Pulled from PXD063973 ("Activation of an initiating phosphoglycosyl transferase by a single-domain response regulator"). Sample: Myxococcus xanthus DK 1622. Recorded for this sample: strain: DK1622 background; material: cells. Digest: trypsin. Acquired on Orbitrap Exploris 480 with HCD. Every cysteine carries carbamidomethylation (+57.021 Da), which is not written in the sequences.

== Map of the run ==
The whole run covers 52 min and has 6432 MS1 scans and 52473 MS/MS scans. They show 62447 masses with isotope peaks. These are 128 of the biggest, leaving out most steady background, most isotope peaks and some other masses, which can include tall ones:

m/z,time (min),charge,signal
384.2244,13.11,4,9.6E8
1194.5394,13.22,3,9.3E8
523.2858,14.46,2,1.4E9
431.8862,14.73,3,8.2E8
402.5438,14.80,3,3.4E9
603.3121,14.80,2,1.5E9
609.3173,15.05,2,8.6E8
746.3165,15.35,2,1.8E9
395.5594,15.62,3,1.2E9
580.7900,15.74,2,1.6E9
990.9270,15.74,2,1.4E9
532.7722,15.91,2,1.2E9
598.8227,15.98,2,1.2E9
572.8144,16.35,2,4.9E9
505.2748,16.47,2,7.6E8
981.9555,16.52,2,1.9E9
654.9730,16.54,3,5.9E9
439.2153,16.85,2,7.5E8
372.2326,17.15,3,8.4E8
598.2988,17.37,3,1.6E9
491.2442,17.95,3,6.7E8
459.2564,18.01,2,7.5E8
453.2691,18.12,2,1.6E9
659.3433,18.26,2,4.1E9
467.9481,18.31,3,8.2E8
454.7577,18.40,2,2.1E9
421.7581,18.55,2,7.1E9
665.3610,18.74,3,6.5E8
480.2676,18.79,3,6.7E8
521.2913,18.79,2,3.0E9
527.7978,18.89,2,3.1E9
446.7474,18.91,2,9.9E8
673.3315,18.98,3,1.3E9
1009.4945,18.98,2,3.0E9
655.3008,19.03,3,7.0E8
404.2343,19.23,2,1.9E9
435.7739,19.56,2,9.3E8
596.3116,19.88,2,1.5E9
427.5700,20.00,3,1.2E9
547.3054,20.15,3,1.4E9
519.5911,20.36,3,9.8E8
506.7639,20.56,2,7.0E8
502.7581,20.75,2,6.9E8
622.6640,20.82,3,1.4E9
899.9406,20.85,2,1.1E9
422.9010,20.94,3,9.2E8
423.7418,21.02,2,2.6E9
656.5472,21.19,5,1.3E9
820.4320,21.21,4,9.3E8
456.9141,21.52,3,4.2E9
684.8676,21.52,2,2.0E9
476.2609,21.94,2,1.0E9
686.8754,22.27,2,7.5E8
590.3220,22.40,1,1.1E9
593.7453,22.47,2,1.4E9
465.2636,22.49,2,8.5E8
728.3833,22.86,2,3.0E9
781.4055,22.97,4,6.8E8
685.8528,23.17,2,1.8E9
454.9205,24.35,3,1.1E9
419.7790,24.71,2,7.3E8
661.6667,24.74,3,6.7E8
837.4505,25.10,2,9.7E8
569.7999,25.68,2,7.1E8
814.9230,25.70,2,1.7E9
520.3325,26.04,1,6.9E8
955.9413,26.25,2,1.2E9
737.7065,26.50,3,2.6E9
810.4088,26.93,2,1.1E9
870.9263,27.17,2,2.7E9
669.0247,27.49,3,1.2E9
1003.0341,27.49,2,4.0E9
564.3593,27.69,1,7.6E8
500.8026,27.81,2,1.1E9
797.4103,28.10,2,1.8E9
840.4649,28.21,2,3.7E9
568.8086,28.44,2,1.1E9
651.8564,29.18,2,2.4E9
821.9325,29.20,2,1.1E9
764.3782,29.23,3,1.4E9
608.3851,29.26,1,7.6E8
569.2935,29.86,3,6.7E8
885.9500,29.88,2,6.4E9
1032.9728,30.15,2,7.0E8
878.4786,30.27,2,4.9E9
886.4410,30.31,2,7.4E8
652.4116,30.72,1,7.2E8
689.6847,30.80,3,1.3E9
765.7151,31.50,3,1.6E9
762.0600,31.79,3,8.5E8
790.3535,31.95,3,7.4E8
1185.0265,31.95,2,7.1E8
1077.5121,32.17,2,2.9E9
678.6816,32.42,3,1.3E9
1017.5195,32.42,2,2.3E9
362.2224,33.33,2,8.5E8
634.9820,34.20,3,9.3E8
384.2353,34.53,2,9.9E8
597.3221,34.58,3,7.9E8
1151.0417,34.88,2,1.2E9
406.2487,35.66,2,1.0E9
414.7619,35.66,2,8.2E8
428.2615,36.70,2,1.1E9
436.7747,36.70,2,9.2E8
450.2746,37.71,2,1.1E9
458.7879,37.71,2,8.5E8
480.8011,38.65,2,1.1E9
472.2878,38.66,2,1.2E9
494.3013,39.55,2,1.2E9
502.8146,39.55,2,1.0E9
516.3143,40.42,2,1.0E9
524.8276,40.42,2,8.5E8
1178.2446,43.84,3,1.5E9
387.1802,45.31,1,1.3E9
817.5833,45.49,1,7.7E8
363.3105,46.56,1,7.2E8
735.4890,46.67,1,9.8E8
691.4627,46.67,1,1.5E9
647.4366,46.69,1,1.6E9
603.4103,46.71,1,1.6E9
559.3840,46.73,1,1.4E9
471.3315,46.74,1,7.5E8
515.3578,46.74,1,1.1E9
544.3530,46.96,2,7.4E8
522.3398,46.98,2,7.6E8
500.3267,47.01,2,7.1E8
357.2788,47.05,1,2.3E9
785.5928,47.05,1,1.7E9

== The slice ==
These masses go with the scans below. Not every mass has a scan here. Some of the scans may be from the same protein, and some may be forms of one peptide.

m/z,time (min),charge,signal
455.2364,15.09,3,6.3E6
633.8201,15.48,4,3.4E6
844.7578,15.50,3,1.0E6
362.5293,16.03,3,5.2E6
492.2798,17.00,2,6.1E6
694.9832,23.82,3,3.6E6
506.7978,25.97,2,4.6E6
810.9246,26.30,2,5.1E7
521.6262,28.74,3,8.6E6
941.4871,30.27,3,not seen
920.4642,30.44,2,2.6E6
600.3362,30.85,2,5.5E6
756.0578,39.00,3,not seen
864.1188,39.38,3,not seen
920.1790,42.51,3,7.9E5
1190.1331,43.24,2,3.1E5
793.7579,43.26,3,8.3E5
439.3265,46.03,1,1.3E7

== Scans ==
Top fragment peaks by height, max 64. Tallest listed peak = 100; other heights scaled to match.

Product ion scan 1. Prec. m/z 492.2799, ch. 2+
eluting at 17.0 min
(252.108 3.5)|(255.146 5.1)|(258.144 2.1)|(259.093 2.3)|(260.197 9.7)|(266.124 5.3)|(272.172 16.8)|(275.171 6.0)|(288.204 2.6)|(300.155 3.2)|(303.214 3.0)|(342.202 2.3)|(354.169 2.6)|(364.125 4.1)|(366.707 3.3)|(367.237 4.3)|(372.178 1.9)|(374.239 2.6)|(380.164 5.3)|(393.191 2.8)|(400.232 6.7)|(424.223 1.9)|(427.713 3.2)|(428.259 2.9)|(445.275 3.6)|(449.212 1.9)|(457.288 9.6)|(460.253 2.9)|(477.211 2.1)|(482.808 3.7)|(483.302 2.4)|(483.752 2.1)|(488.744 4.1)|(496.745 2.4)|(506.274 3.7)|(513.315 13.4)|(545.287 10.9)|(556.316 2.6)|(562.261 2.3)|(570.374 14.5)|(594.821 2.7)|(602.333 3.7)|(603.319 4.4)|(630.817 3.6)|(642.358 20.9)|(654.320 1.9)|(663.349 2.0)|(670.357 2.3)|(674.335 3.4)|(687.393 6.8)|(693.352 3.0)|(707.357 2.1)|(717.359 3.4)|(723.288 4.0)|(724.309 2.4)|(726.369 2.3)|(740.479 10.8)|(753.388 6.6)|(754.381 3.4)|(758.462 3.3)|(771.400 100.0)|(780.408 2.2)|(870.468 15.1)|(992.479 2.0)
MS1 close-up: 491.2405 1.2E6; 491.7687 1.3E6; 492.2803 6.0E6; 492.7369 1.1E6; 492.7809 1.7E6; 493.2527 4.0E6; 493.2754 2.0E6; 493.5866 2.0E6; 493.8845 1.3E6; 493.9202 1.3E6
Interpretation: LVEELQPR
Certainty: 99%
Also possible: none in contention
Interpreted peaks:
y2 272.172
y3 400.232
y4 513.315
y5 642.358
y6 771.400
y7 870.468
b3 342.202
y2-NH3 255.146
y6-H2O 753.388
y6-NH3 754.381
internal-EE 259.093
internal-EEL-H2O 354.169
internal-EEL 372.178

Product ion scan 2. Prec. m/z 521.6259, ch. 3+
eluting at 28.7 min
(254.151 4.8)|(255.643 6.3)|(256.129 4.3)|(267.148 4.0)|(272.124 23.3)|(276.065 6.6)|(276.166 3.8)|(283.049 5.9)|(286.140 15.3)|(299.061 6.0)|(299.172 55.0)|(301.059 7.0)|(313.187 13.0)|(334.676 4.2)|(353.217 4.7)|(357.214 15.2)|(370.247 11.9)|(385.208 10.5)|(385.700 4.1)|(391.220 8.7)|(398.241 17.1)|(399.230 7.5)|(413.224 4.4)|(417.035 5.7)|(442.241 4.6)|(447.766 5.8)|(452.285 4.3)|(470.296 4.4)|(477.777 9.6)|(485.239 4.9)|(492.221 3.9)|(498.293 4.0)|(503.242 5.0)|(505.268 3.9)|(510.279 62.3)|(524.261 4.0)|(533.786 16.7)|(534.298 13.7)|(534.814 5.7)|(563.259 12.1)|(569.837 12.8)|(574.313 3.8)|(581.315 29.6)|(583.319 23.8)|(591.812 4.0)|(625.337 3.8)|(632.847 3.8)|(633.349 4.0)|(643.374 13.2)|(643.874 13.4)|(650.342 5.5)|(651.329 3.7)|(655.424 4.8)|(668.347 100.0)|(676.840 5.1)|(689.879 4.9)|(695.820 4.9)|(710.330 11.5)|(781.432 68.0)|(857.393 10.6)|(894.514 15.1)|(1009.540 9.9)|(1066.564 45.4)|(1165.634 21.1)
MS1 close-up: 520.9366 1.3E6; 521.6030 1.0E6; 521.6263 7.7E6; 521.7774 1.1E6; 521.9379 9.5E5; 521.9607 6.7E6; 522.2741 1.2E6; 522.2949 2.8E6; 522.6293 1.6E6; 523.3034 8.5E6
Interpretation: AINVVGDILSAPHTR
Certainty: 99%
Also possible: none in contention
Interpreted peaks:
y2 276.166
y3 413.224
y4 510.279
y4²⁺ 255.643
y5 581.315
y6 668.347
y6²⁺ 334.676
y7 781.432
y7²⁺ 391.220
y8 894.514
y8²⁺ 447.766
y9 1009.540
y10 1066.564
y10²⁺ 533.786
y11 1165.634
y11²⁺ 583.319
y13²⁺ 689.879
b3 299.172
b4 398.241
y6-H2O 650.342
y11-H2O²⁺ 574.313
a4 370.247
internal-SAP 256.129
internal-VGD 272.124
internal-GDI 286.140
internal-NVV 313.187
internal-VGDI 385.208

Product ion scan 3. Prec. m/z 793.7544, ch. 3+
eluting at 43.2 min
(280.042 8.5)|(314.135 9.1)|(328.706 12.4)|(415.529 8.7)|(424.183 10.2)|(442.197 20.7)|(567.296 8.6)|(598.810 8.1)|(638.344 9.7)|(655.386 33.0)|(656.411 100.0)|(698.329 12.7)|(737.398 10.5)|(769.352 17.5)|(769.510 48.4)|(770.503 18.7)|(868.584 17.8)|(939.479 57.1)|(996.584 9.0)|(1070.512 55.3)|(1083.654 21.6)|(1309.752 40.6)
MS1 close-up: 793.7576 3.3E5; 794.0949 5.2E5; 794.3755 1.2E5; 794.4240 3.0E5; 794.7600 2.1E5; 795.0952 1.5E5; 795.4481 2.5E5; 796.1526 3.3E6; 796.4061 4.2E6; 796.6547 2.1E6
Interpretation: MPPGAMLAVAMPESQVLPLLTGR
Certainty: 60%
Also possible: none in contention
Interpreted peaks:
y6 656.411
y6²⁺ 328.706
y10 1083.654
y12 1309.752
y12²⁺ 655.386
b7 698.329
b10 939.479
b11 1070.512
internal-PES 314.135
internal-PESQ 442.197
internal-PPGAML 567.296

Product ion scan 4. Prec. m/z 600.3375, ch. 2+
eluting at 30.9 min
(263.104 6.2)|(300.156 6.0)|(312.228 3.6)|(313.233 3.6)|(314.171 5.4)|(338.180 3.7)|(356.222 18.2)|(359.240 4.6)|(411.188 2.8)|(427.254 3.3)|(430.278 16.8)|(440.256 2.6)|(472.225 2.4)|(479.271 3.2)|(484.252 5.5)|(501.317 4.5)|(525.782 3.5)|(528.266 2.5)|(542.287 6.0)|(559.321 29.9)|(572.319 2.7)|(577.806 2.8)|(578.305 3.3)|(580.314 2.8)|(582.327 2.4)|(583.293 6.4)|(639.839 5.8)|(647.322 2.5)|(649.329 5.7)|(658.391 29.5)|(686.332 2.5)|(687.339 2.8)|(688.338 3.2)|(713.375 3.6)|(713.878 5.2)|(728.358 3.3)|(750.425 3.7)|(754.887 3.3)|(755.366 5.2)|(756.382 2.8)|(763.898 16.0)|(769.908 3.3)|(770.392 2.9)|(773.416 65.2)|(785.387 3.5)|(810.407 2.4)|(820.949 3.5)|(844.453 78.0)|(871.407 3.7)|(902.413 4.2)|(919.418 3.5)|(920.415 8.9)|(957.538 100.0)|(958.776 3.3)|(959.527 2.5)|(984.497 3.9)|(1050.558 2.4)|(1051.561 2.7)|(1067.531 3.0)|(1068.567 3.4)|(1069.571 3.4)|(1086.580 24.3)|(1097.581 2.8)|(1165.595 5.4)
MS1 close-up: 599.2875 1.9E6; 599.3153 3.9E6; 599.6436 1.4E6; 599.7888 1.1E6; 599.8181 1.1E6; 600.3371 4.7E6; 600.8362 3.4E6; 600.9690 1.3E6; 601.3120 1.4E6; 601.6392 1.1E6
Interpretation: IELADVEAALR
Certainty: 99%
Also possible: none in contention
Interpreted peaks:
y3 359.240
y4 430.278
y5 559.321
y6 658.391
y7 773.416
y8 844.453
y9 957.538
y9²⁺ 479.271
y10 1086.580
b3 356.222
b4 427.254
b5 542.287
b7 770.392
y7-NH3 756.382
y10-H2O 1068.567
internal-LAD 300.156
internal-ELA 314.171
y10-H2O M+1 1069.571
Probably co-isolated: FDAGIAEIISHYPPDR (3+), giving b2 263.104, y4 484.252, y7 871.407, y8 984.497, y9 1097.581

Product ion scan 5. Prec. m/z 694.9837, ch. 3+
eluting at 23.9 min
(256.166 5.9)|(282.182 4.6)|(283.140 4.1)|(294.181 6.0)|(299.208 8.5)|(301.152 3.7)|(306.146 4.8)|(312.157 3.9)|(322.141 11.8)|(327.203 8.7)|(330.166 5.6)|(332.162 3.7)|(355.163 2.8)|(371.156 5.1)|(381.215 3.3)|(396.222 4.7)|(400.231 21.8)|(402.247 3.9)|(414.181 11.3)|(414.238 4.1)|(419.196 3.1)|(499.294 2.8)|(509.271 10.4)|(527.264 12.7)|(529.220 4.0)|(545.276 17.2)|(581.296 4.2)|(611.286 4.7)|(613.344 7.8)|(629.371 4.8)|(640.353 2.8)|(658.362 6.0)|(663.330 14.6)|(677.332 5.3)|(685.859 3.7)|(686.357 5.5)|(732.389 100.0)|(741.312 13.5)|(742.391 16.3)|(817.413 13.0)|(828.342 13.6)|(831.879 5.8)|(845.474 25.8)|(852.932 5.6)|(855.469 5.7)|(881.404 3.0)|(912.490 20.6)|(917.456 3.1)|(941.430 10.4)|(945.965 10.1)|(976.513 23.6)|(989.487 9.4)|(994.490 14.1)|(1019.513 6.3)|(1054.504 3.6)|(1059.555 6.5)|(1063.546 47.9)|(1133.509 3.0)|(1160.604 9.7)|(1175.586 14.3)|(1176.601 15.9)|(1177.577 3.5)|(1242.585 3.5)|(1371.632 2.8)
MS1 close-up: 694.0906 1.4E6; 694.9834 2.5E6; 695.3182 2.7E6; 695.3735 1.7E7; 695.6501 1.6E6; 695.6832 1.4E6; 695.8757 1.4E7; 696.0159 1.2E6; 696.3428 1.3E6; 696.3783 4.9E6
Interpretation: TGYVYQEGMILSPDGHCR
Certainty: 90%
Also possible: none in contention
Interpreted peaks:
y4 529.220
y6 741.312
y6²⁺ 371.156
y7 828.342
y8 941.430
y9 1054.504
y11 1242.585
y12 1371.632
y14²⁺ 831.879
y15²⁺ 881.404
b3 322.141
Probably co-isolated: AAALSMIPTSTGAAK (2+), giving b4 327.203, b5 414.238, b6 545.276, b7 658.362, y8 732.389, y9 845.474, y10 976.513, y11 1063.546

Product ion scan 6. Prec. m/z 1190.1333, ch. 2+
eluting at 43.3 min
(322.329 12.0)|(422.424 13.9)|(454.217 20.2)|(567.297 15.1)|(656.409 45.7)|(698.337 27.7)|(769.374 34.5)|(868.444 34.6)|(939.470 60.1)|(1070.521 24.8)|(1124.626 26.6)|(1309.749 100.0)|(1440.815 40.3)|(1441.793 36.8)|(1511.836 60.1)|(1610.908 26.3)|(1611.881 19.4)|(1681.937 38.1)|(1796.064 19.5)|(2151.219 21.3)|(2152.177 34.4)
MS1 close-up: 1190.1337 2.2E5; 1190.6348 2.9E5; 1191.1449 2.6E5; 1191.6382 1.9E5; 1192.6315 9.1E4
Interpretation: MPPGAMLAVAMPESQVLPLLTGR
Certainty: 90%
Also possible: none in contention
Interpreted peaks:
y6 656.409
y12 1309.749
y13 1440.815
y14 1511.836
y15 1610.908
y16 1681.937
y22²⁺ 1124.626
b5 454.217
b7 698.337
b8 769.374
b9 868.444
b10 939.470
b11 1070.521
internal-PPGAML 567.297

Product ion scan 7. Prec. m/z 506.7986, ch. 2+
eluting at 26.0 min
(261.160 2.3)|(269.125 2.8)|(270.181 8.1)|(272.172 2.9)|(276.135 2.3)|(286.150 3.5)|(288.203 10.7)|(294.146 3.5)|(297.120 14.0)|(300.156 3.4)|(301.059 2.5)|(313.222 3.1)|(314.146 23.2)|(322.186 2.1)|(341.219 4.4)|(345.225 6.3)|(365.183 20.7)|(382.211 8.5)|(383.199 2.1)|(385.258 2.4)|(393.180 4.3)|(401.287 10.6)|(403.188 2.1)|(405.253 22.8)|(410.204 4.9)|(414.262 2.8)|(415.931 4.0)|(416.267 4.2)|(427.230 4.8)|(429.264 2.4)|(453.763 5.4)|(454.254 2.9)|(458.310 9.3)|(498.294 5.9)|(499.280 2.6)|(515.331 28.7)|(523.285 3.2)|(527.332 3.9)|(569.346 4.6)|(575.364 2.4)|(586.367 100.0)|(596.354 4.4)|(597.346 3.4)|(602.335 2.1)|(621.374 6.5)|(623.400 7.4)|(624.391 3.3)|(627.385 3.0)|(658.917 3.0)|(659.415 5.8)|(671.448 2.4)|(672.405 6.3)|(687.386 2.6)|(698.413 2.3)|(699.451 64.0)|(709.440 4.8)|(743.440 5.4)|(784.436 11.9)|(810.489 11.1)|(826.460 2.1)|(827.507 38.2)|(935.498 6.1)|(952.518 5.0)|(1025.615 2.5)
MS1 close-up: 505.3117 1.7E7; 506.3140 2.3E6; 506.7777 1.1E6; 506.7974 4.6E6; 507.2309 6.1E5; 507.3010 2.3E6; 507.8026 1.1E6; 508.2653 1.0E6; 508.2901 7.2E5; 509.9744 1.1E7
Interpretation: ANQLANLLR
Certainty: 99%
Also possible: none in contention
Interpreted peaks:
y2 288.203
y3 401.287
y4 515.331
y5 586.367
y6 699.451
y7 827.507
y7²⁺ 414.262
b3 314.146
b4 427.230
y5-NH3 569.346
y7-NH3 810.489
b3-NH3 297.120
b4-NH3 410.204
a3 286.150
internal-NLL 341.219

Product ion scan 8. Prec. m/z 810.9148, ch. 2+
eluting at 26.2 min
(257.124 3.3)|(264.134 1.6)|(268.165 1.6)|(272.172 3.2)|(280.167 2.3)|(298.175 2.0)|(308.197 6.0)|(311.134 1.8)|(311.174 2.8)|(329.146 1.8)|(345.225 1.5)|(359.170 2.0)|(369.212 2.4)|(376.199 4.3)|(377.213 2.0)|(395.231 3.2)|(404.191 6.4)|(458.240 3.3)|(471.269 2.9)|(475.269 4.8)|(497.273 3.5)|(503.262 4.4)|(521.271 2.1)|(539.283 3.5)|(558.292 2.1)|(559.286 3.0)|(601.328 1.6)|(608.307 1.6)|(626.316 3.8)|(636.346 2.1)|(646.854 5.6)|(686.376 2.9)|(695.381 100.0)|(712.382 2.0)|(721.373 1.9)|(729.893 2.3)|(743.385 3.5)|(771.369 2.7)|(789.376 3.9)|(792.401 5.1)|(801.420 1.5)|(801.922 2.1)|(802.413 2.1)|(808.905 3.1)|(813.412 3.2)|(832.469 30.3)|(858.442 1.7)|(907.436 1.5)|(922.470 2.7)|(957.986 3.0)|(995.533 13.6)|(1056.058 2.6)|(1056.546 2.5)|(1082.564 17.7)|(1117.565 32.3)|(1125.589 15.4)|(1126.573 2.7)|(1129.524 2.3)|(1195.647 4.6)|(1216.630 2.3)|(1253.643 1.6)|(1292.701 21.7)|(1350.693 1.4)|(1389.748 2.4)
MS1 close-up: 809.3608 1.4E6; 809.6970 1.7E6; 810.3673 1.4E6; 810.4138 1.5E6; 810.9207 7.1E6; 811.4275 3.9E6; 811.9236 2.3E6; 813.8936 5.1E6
Interpretation: SGSPPLSYPVYQGIR
Certainty: 90%
Also possible: none in contention
Interpreted peaks:
y3 345.225
y5 636.346
y7 832.469
y8 995.533
y9 1082.564
y10 1195.647
y11 1292.701
y11²⁺ 646.854
y12 1389.748
y12²⁺ 695.381
b4 329.146
b6 539.283
b7 626.316
b8 789.376
y12-H2O²⁺ 686.376
y13-H2O²⁺ 729.893
b4-H2O 311.134
b6-H2O 521.271
b7-H2O 608.307
b8-H2O 771.369
p-H2O²⁺ 801.922
p-NH3²⁺ 802.413
internal-PLS-H2O 280.167
internal-PLS 298.175
internal-PPL 308.197
internal-SPPL 395.231
internal-PPLSY 558.292

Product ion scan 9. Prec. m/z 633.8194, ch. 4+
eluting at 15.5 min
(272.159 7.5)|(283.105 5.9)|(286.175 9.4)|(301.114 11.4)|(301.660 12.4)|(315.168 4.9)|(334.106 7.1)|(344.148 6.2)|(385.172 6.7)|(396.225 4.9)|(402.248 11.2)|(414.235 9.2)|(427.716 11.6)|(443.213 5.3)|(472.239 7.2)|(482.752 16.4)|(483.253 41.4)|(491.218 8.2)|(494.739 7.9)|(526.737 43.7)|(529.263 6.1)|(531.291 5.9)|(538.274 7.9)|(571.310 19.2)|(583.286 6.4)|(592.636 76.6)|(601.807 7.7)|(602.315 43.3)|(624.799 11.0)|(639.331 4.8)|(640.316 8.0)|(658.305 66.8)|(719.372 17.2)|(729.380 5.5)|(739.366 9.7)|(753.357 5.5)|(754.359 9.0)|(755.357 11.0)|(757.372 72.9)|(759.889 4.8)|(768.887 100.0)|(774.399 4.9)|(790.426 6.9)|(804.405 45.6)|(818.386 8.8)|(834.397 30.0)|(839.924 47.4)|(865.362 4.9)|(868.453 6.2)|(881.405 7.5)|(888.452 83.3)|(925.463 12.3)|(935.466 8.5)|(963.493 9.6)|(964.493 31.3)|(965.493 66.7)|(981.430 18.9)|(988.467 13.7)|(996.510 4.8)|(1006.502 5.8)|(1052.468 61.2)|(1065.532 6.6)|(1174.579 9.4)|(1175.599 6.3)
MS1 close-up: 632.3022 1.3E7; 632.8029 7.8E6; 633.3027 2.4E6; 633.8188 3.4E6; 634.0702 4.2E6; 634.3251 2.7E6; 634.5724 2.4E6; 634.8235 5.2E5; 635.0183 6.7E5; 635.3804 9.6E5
Interpretation: DAKVDEVPAAPARPEPASEPSAEAK
Certainty: 90%
Also possible: none in contention
Interpreted peaks:
y6 602.315
y6²⁺ 301.660
y8 818.386
y15²⁺ 768.887
y16²⁺ 804.405
y17²⁺ 839.924
y18²⁺ 888.452
y18³⁺ 592.636
b3 315.168
b4 414.235
b5 529.263
b6 658.305
b7 757.372
b8²⁺ 427.716
b9 925.463
b4-H2O 396.225
b7-H2O 739.366
b11-H2O²⁺ 538.274
a7 729.380
internal-VDE 344.148
internal-EPAS 385.172
internal-VDEV 443.213
internal-KVDE 472.239

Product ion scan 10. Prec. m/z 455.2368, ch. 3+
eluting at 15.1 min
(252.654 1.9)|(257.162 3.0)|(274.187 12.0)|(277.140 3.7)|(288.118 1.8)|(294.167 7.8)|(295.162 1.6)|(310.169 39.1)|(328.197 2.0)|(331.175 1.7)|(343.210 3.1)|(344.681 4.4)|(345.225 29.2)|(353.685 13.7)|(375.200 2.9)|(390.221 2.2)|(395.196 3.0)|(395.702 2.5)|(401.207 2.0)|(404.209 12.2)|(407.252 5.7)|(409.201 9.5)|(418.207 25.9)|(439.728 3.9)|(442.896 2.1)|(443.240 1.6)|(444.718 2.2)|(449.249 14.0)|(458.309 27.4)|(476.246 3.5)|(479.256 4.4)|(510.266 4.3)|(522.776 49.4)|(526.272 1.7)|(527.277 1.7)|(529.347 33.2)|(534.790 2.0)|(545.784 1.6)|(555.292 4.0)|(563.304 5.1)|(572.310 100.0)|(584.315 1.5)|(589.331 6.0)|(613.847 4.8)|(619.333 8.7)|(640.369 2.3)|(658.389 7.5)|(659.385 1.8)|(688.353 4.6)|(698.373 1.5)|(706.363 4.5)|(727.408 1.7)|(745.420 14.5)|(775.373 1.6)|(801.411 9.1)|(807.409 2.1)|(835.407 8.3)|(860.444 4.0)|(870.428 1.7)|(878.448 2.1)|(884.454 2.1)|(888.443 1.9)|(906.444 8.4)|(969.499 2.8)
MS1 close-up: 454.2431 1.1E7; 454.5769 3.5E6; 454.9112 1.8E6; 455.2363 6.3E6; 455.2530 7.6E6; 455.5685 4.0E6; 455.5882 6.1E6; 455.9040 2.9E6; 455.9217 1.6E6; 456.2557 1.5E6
Interpretation: GYVSRPDLTAER
Certainty: 99%
Also possible: none in contention
Interpreted peaks:
y3 375.200
y4 476.246
y5 589.331
y7 801.411
y7²⁺ 401.207
y8²⁺ 479.256
y9²⁺ 522.776
y10²⁺ 572.310
b7 775.373
internal-VSR 343.210
Probably co-isolated: HRLPDSEALAVR (3+), giving y2 274.187, b2 294.167, y3 345.225, b3 407.252, y4 458.309, y5 529.347, b5 619.333, y6 658.389, b6 706.363, y7 745.420, b7 835.407, y8 860.444, b8 906.444

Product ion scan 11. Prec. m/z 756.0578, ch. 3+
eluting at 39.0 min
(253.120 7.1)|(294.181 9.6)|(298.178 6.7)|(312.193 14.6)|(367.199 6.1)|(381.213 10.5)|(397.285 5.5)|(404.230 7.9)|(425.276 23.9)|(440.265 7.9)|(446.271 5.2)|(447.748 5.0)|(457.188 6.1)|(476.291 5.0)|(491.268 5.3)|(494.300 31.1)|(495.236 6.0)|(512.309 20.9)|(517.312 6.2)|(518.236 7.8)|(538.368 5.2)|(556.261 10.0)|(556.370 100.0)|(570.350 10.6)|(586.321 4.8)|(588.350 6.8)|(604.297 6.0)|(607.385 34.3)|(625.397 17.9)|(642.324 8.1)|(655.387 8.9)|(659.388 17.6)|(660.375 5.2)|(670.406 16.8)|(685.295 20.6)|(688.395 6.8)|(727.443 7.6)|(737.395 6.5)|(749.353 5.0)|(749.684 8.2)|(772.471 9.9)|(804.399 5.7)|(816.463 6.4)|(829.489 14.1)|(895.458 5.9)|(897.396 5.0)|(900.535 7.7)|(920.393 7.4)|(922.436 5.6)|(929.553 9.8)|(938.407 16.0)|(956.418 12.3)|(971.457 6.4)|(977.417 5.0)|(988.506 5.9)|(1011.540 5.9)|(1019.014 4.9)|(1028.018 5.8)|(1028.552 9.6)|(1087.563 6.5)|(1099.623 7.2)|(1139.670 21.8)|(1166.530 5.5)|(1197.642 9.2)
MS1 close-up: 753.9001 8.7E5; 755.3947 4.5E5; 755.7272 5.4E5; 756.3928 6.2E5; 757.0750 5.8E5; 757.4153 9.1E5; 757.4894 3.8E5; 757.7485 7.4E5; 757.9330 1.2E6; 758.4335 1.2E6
Interpretation: DGHFVEPSSPLAQQLAALWAK selected as M+1
Certainty: 98%
Also possible: none in contention
Interpreted peaks:
y3 404.230
y4 517.312
y5 588.350
y6 659.388
y7 772.471
y8 900.535
y10 1099.623
y12²⁺ 655.387
b4 457.188
b5 556.261
b6 685.295
b9 956.418
b11 1166.530
b9-H2O 938.407
b10-H2O²⁺ 518.236
internal-SPL 298.178

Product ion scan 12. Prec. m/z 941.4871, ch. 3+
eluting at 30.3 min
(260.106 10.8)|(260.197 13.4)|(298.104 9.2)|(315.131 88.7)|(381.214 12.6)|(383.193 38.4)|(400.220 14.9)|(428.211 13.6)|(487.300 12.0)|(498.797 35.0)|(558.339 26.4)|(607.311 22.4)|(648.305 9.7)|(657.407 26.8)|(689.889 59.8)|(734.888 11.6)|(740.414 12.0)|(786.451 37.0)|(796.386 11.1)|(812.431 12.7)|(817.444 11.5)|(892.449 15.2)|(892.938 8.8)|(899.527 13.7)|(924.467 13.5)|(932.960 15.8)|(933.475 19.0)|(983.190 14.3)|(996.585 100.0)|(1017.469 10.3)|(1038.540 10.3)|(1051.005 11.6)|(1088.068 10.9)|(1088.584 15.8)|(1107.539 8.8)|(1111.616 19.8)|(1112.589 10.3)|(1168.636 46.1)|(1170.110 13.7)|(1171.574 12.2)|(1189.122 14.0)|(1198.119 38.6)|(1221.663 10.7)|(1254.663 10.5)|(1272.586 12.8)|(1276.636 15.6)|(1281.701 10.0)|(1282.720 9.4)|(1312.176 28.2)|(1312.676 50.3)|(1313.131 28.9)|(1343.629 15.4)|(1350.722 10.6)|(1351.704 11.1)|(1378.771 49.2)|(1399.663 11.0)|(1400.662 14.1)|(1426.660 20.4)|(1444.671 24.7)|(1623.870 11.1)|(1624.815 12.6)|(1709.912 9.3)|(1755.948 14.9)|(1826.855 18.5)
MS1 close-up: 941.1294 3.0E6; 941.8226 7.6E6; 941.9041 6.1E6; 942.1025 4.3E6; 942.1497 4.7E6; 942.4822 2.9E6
Interpretation: AQDIGYVETHGTATPLGDPIEVAALQR
Certainty: 90%
Also possible: none in contention
Interpreted peaks:
y4 487.300
y5 558.339
y6 657.407
y7 786.451
y8 899.527
y9 996.585
y9²⁺ 498.797
y10 1111.616
y11 1168.636
y13 1378.771
y13²⁺ 689.889
y14²⁺ 740.414
y20²⁺ 1038.540
y21²⁺ 1088.068
y23²⁺ 1198.119
y24²⁺ 1254.663
y25²⁺ 1312.176
b3 315.131
b4 428.211
b6 648.305
b12 1272.586
b13 1343.629
b14 1444.671
b18 1826.855
y16-H2O²⁺ 817.444
y23-H2O²⁺ 1189.122
b3-NH3 298.104
b14-H2O 1426.660
a4 400.220
internal-PLGD 383.193
y25²⁺ M+1 1312.676

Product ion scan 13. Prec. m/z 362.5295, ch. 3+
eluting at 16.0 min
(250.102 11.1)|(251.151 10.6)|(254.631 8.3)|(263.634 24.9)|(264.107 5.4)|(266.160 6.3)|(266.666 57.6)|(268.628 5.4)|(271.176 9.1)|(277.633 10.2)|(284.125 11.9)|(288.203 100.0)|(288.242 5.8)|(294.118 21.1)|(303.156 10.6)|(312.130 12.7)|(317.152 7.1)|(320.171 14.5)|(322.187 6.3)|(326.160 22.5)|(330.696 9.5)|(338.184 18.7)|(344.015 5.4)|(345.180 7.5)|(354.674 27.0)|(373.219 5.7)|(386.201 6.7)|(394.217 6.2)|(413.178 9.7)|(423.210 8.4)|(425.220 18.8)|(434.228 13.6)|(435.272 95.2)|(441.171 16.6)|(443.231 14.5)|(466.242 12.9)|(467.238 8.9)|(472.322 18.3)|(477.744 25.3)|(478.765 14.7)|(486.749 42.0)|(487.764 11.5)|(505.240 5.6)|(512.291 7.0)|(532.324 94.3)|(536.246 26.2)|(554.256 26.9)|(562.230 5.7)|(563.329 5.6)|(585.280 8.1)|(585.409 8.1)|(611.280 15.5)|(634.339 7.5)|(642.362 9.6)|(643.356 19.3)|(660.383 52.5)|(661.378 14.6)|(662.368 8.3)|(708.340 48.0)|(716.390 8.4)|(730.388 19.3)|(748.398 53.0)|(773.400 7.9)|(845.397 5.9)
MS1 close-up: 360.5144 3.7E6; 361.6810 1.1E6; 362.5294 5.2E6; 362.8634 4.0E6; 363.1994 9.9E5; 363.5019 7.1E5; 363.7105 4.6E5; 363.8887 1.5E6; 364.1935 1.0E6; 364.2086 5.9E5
Interpretation: LSHSEPFIR
Certainty: 99%
Also possible: none in contention
Interpreted peaks:
y2 288.203
y3 435.272
y4 532.324
y4²⁺ 266.666
y5 661.378
y6 748.398
y7²⁺ 443.231
y8²⁺ 486.749
b3 338.184
b4 425.220
b5 554.256
b5²⁺ 277.633
b6²⁺ 326.160
y2-NH3 271.176
y5-H2O 643.356
y5-H2O²⁺ 322.187
y6-H2O 730.388
y7-H2O²⁺ 434.228
y8-H2O²⁺ 477.744
b3-H2O 320.171
b5-H2O 536.246
b5-H2O²⁺ 268.628
b6-H2O²⁺ 317.152
internal-SHS-H2O 294.118
internal-SHS 312.130
internal-SHSE 441.171

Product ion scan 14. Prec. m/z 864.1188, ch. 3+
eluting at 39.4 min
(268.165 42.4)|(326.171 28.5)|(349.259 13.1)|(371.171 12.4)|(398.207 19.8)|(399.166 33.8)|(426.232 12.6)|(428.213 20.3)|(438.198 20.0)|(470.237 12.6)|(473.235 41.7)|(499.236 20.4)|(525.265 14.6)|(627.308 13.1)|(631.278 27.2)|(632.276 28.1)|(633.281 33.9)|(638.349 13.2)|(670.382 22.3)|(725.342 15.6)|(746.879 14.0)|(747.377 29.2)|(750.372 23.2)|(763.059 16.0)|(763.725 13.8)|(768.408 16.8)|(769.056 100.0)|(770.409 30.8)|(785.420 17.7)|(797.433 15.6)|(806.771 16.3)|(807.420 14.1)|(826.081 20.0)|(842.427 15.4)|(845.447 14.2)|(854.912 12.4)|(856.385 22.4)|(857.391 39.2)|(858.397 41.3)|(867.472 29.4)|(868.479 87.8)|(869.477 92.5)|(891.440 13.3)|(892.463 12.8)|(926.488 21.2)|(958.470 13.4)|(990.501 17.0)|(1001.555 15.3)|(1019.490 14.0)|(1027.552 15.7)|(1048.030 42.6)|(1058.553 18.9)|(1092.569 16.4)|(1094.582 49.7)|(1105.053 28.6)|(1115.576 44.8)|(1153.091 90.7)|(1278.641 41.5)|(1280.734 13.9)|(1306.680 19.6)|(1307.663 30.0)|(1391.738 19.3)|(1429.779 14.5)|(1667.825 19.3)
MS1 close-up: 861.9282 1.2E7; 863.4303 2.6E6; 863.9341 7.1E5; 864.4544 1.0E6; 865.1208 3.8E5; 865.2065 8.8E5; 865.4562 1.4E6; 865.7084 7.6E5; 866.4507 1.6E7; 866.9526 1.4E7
Interpretation: ATLPLDGAALFELYGTATHESLATK
Certainty: 90%
Also possible: none in contention
Interpreted peaks:
y7 785.420
y10 1058.553
y11 1115.576
y12 1278.641
y13 1391.738
y15 1667.825
y17²⁺ 926.488
y19²⁺ 990.501
y20²⁺ 1048.030
y22²⁺ 1153.091
y7-NH3 768.408
b3-H2O 268.165
internal-PLD 326.171

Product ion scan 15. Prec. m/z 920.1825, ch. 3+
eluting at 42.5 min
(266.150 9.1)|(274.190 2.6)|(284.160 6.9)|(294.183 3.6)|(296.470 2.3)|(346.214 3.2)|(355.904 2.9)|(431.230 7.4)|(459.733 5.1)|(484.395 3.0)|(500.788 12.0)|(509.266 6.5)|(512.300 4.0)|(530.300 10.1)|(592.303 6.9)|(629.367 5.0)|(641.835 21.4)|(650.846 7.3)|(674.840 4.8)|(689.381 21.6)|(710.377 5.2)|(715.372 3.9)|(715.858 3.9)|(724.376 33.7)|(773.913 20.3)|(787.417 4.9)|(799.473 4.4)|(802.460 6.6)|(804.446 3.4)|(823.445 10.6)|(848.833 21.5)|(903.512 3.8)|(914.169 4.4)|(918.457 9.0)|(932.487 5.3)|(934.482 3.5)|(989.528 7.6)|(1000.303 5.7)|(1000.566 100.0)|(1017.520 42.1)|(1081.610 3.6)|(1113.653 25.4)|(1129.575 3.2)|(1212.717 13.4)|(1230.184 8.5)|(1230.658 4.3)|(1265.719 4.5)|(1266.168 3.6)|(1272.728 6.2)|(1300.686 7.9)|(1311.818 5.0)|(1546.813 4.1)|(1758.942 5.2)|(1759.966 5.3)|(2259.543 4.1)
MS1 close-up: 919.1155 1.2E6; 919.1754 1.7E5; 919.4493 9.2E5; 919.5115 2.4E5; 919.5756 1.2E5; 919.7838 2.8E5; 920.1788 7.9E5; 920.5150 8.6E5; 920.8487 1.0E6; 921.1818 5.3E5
Interpretation: QRLPEYMVPSVFVVLPTLPLSTSGK
Certainty: 90%
Also possible: none in contention
Interpreted peaks:
y7 689.381
y8 802.460
y9 903.512
y10 1000.566
y10²⁺ 500.788
y11 1113.653
y12 1212.717
b6 787.417
b7 918.457
b7²⁺ 459.733
b8 1017.520
b8²⁺ 509.266
b11 1300.686
b11²⁺ 650.846
b12²⁺ 724.376
b13 1546.813
b13²⁺ 773.913
b14²⁺ 823.445
b15 1758.942
b10-H2O²⁺ 592.303
b11-H2O²⁺ 641.835
b12-H2O²⁺ 715.372
b12-NH3²⁺ 715.858
a8 989.528
p-H2O³⁺ 914.169
internal-VPS-H2O 266.150
internal-VPS 284.160
internal-VFV 346.214
internal-PSVF 431.230
internal-PSVFV 530.300
internal-PSVFVV 629.367

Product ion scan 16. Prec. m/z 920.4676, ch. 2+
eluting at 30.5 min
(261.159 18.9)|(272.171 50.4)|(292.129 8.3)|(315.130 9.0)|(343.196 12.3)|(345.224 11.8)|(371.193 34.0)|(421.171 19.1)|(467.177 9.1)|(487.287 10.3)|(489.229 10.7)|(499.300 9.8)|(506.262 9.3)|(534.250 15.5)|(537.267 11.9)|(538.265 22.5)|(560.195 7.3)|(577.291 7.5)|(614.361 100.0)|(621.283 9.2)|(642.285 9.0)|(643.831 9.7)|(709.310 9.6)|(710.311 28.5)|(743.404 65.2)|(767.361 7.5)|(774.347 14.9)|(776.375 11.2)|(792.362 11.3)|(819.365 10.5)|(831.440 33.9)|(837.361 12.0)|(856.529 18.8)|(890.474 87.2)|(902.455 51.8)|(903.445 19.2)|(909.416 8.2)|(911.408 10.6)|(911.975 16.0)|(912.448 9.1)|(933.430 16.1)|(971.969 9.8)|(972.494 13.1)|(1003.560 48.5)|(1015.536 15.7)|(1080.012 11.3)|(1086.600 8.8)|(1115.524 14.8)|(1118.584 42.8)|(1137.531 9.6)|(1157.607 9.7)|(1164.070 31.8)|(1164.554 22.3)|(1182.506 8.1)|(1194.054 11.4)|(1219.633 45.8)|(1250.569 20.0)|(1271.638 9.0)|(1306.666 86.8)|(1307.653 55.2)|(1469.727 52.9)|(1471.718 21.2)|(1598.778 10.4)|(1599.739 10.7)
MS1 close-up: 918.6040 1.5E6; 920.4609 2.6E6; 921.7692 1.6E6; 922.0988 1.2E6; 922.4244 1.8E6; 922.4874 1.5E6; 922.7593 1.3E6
Interpretation: GAIEYSTDLFEPATVAR
Certainty: 90%
Also possible: none in contention
Interpreted peaks:
y3 345.224
y6 614.361
y7 743.404
y8 890.474
y9 1003.560
y10 1118.584
y11 1219.633
y12 1306.666
y13 1469.727
y14 1598.778
b4 371.193
b5 534.250
b6 621.283
b8 837.361
y5-H2O 499.300
a4 343.196
a5 506.262
internal-LF 261.159
internal-YSTD 467.177

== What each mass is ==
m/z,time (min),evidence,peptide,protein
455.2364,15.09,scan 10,GYVSRPDLTAER,Non-ribosomal peptide synthetase/polyketide synthase (Q1D5W2)
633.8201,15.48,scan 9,DAKVDEVPAAPARPEPASEPSAEAK,Non-ribosomal peptide synthetase/polyketide synthase (Q1D5W2)
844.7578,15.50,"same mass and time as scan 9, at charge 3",DAKVDEVPAAPARPEPASEPSAEAK,Non-ribosomal peptide synthetase/polyketide synthase (Q1D5W2)
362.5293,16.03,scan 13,LSHSEPFIR,Non-ribosomal peptide synthetase/polyketide synthase (Q1D5W2)
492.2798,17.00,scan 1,LVEELQPR,Non-ribosomal peptide synthetase/polyketide synthase (Q1D5W2)
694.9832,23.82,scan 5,TGYVYQEGMILSPDGHCR,Non-ribosomal peptide synthetase/polyketide synthase (Q1D5W2)
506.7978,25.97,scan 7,ANQLANLLR,Non-ribosomal peptide synthetase/polyketide synthase (Q1D5W2)
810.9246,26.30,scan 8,SGSPPLSYPVYQGIR,Patatin-like phospholipase family protein (Q1D4F3)
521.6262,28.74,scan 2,AINVVGDILSAPHTR,Non-ribosomal peptide synthetase/polyketide synthase (Q1D5W2)
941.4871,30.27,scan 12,AQDIGYVETHGTATPLGDPIEVAALQR,Non-ribosomal peptide synthetase/polyketide synthase (Q1D5W2)
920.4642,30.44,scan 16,GAIEYSTDLFEPATVAR,Non-ribosomal peptide synthetase/polyketide synthase (Q1D5W2)
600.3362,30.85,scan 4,IELADVEAALR,Non-ribosomal peptide synthetase/polyketide synthase (Q1D5W2)
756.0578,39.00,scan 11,DGHFVEPSSPLAQQLAALWAK selected as M+1,Non-ribosomal peptide synthetase/polyketide synthase (Q1D5W2)
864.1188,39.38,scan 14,ATLPLDGAALFELYGTATHESLATK,Non-ribosomal peptide synthetase/polyketide synthase (Q1D5W2)
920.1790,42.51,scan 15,QRLPEYMVPSVFVVLPTLPLSTSGK,Non-ribosomal peptide synthetase/polyketide synthase (Q1D5W2)
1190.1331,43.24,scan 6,MPPGAMLAVAMPESQVLPLLTGR,Non-ribosomal peptide synthetase/polyketide synthase (Q1D5W2)
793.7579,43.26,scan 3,MPPGAMLAVAMPESQVLPLLTGR (uncertain),"Non-ribosomal peptide synthetase/polyketide synthase (Q1D5W2), if the peptide is right"
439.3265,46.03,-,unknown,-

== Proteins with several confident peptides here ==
- Scans 1, 2, 4, 5, 6, 7, 9, 10, 11, 12, 13, 14, 15 and 16: 14 peptides of Non-ribosomal peptide synthetase/polyketide synthase (MXAN_3779, Q1D5W2). These scans cover residues 5685-5692, 5749-5765, 5850-5858, 5986-5994, 6076-6090, 6167-6178, 6224-6234, 6279-6303, 6320-6340, 6400-6424, 6561-6585, 6638-6655, 6730-6756 and 7080-7102 of its 14274 residues. Scan 3 may belong here too.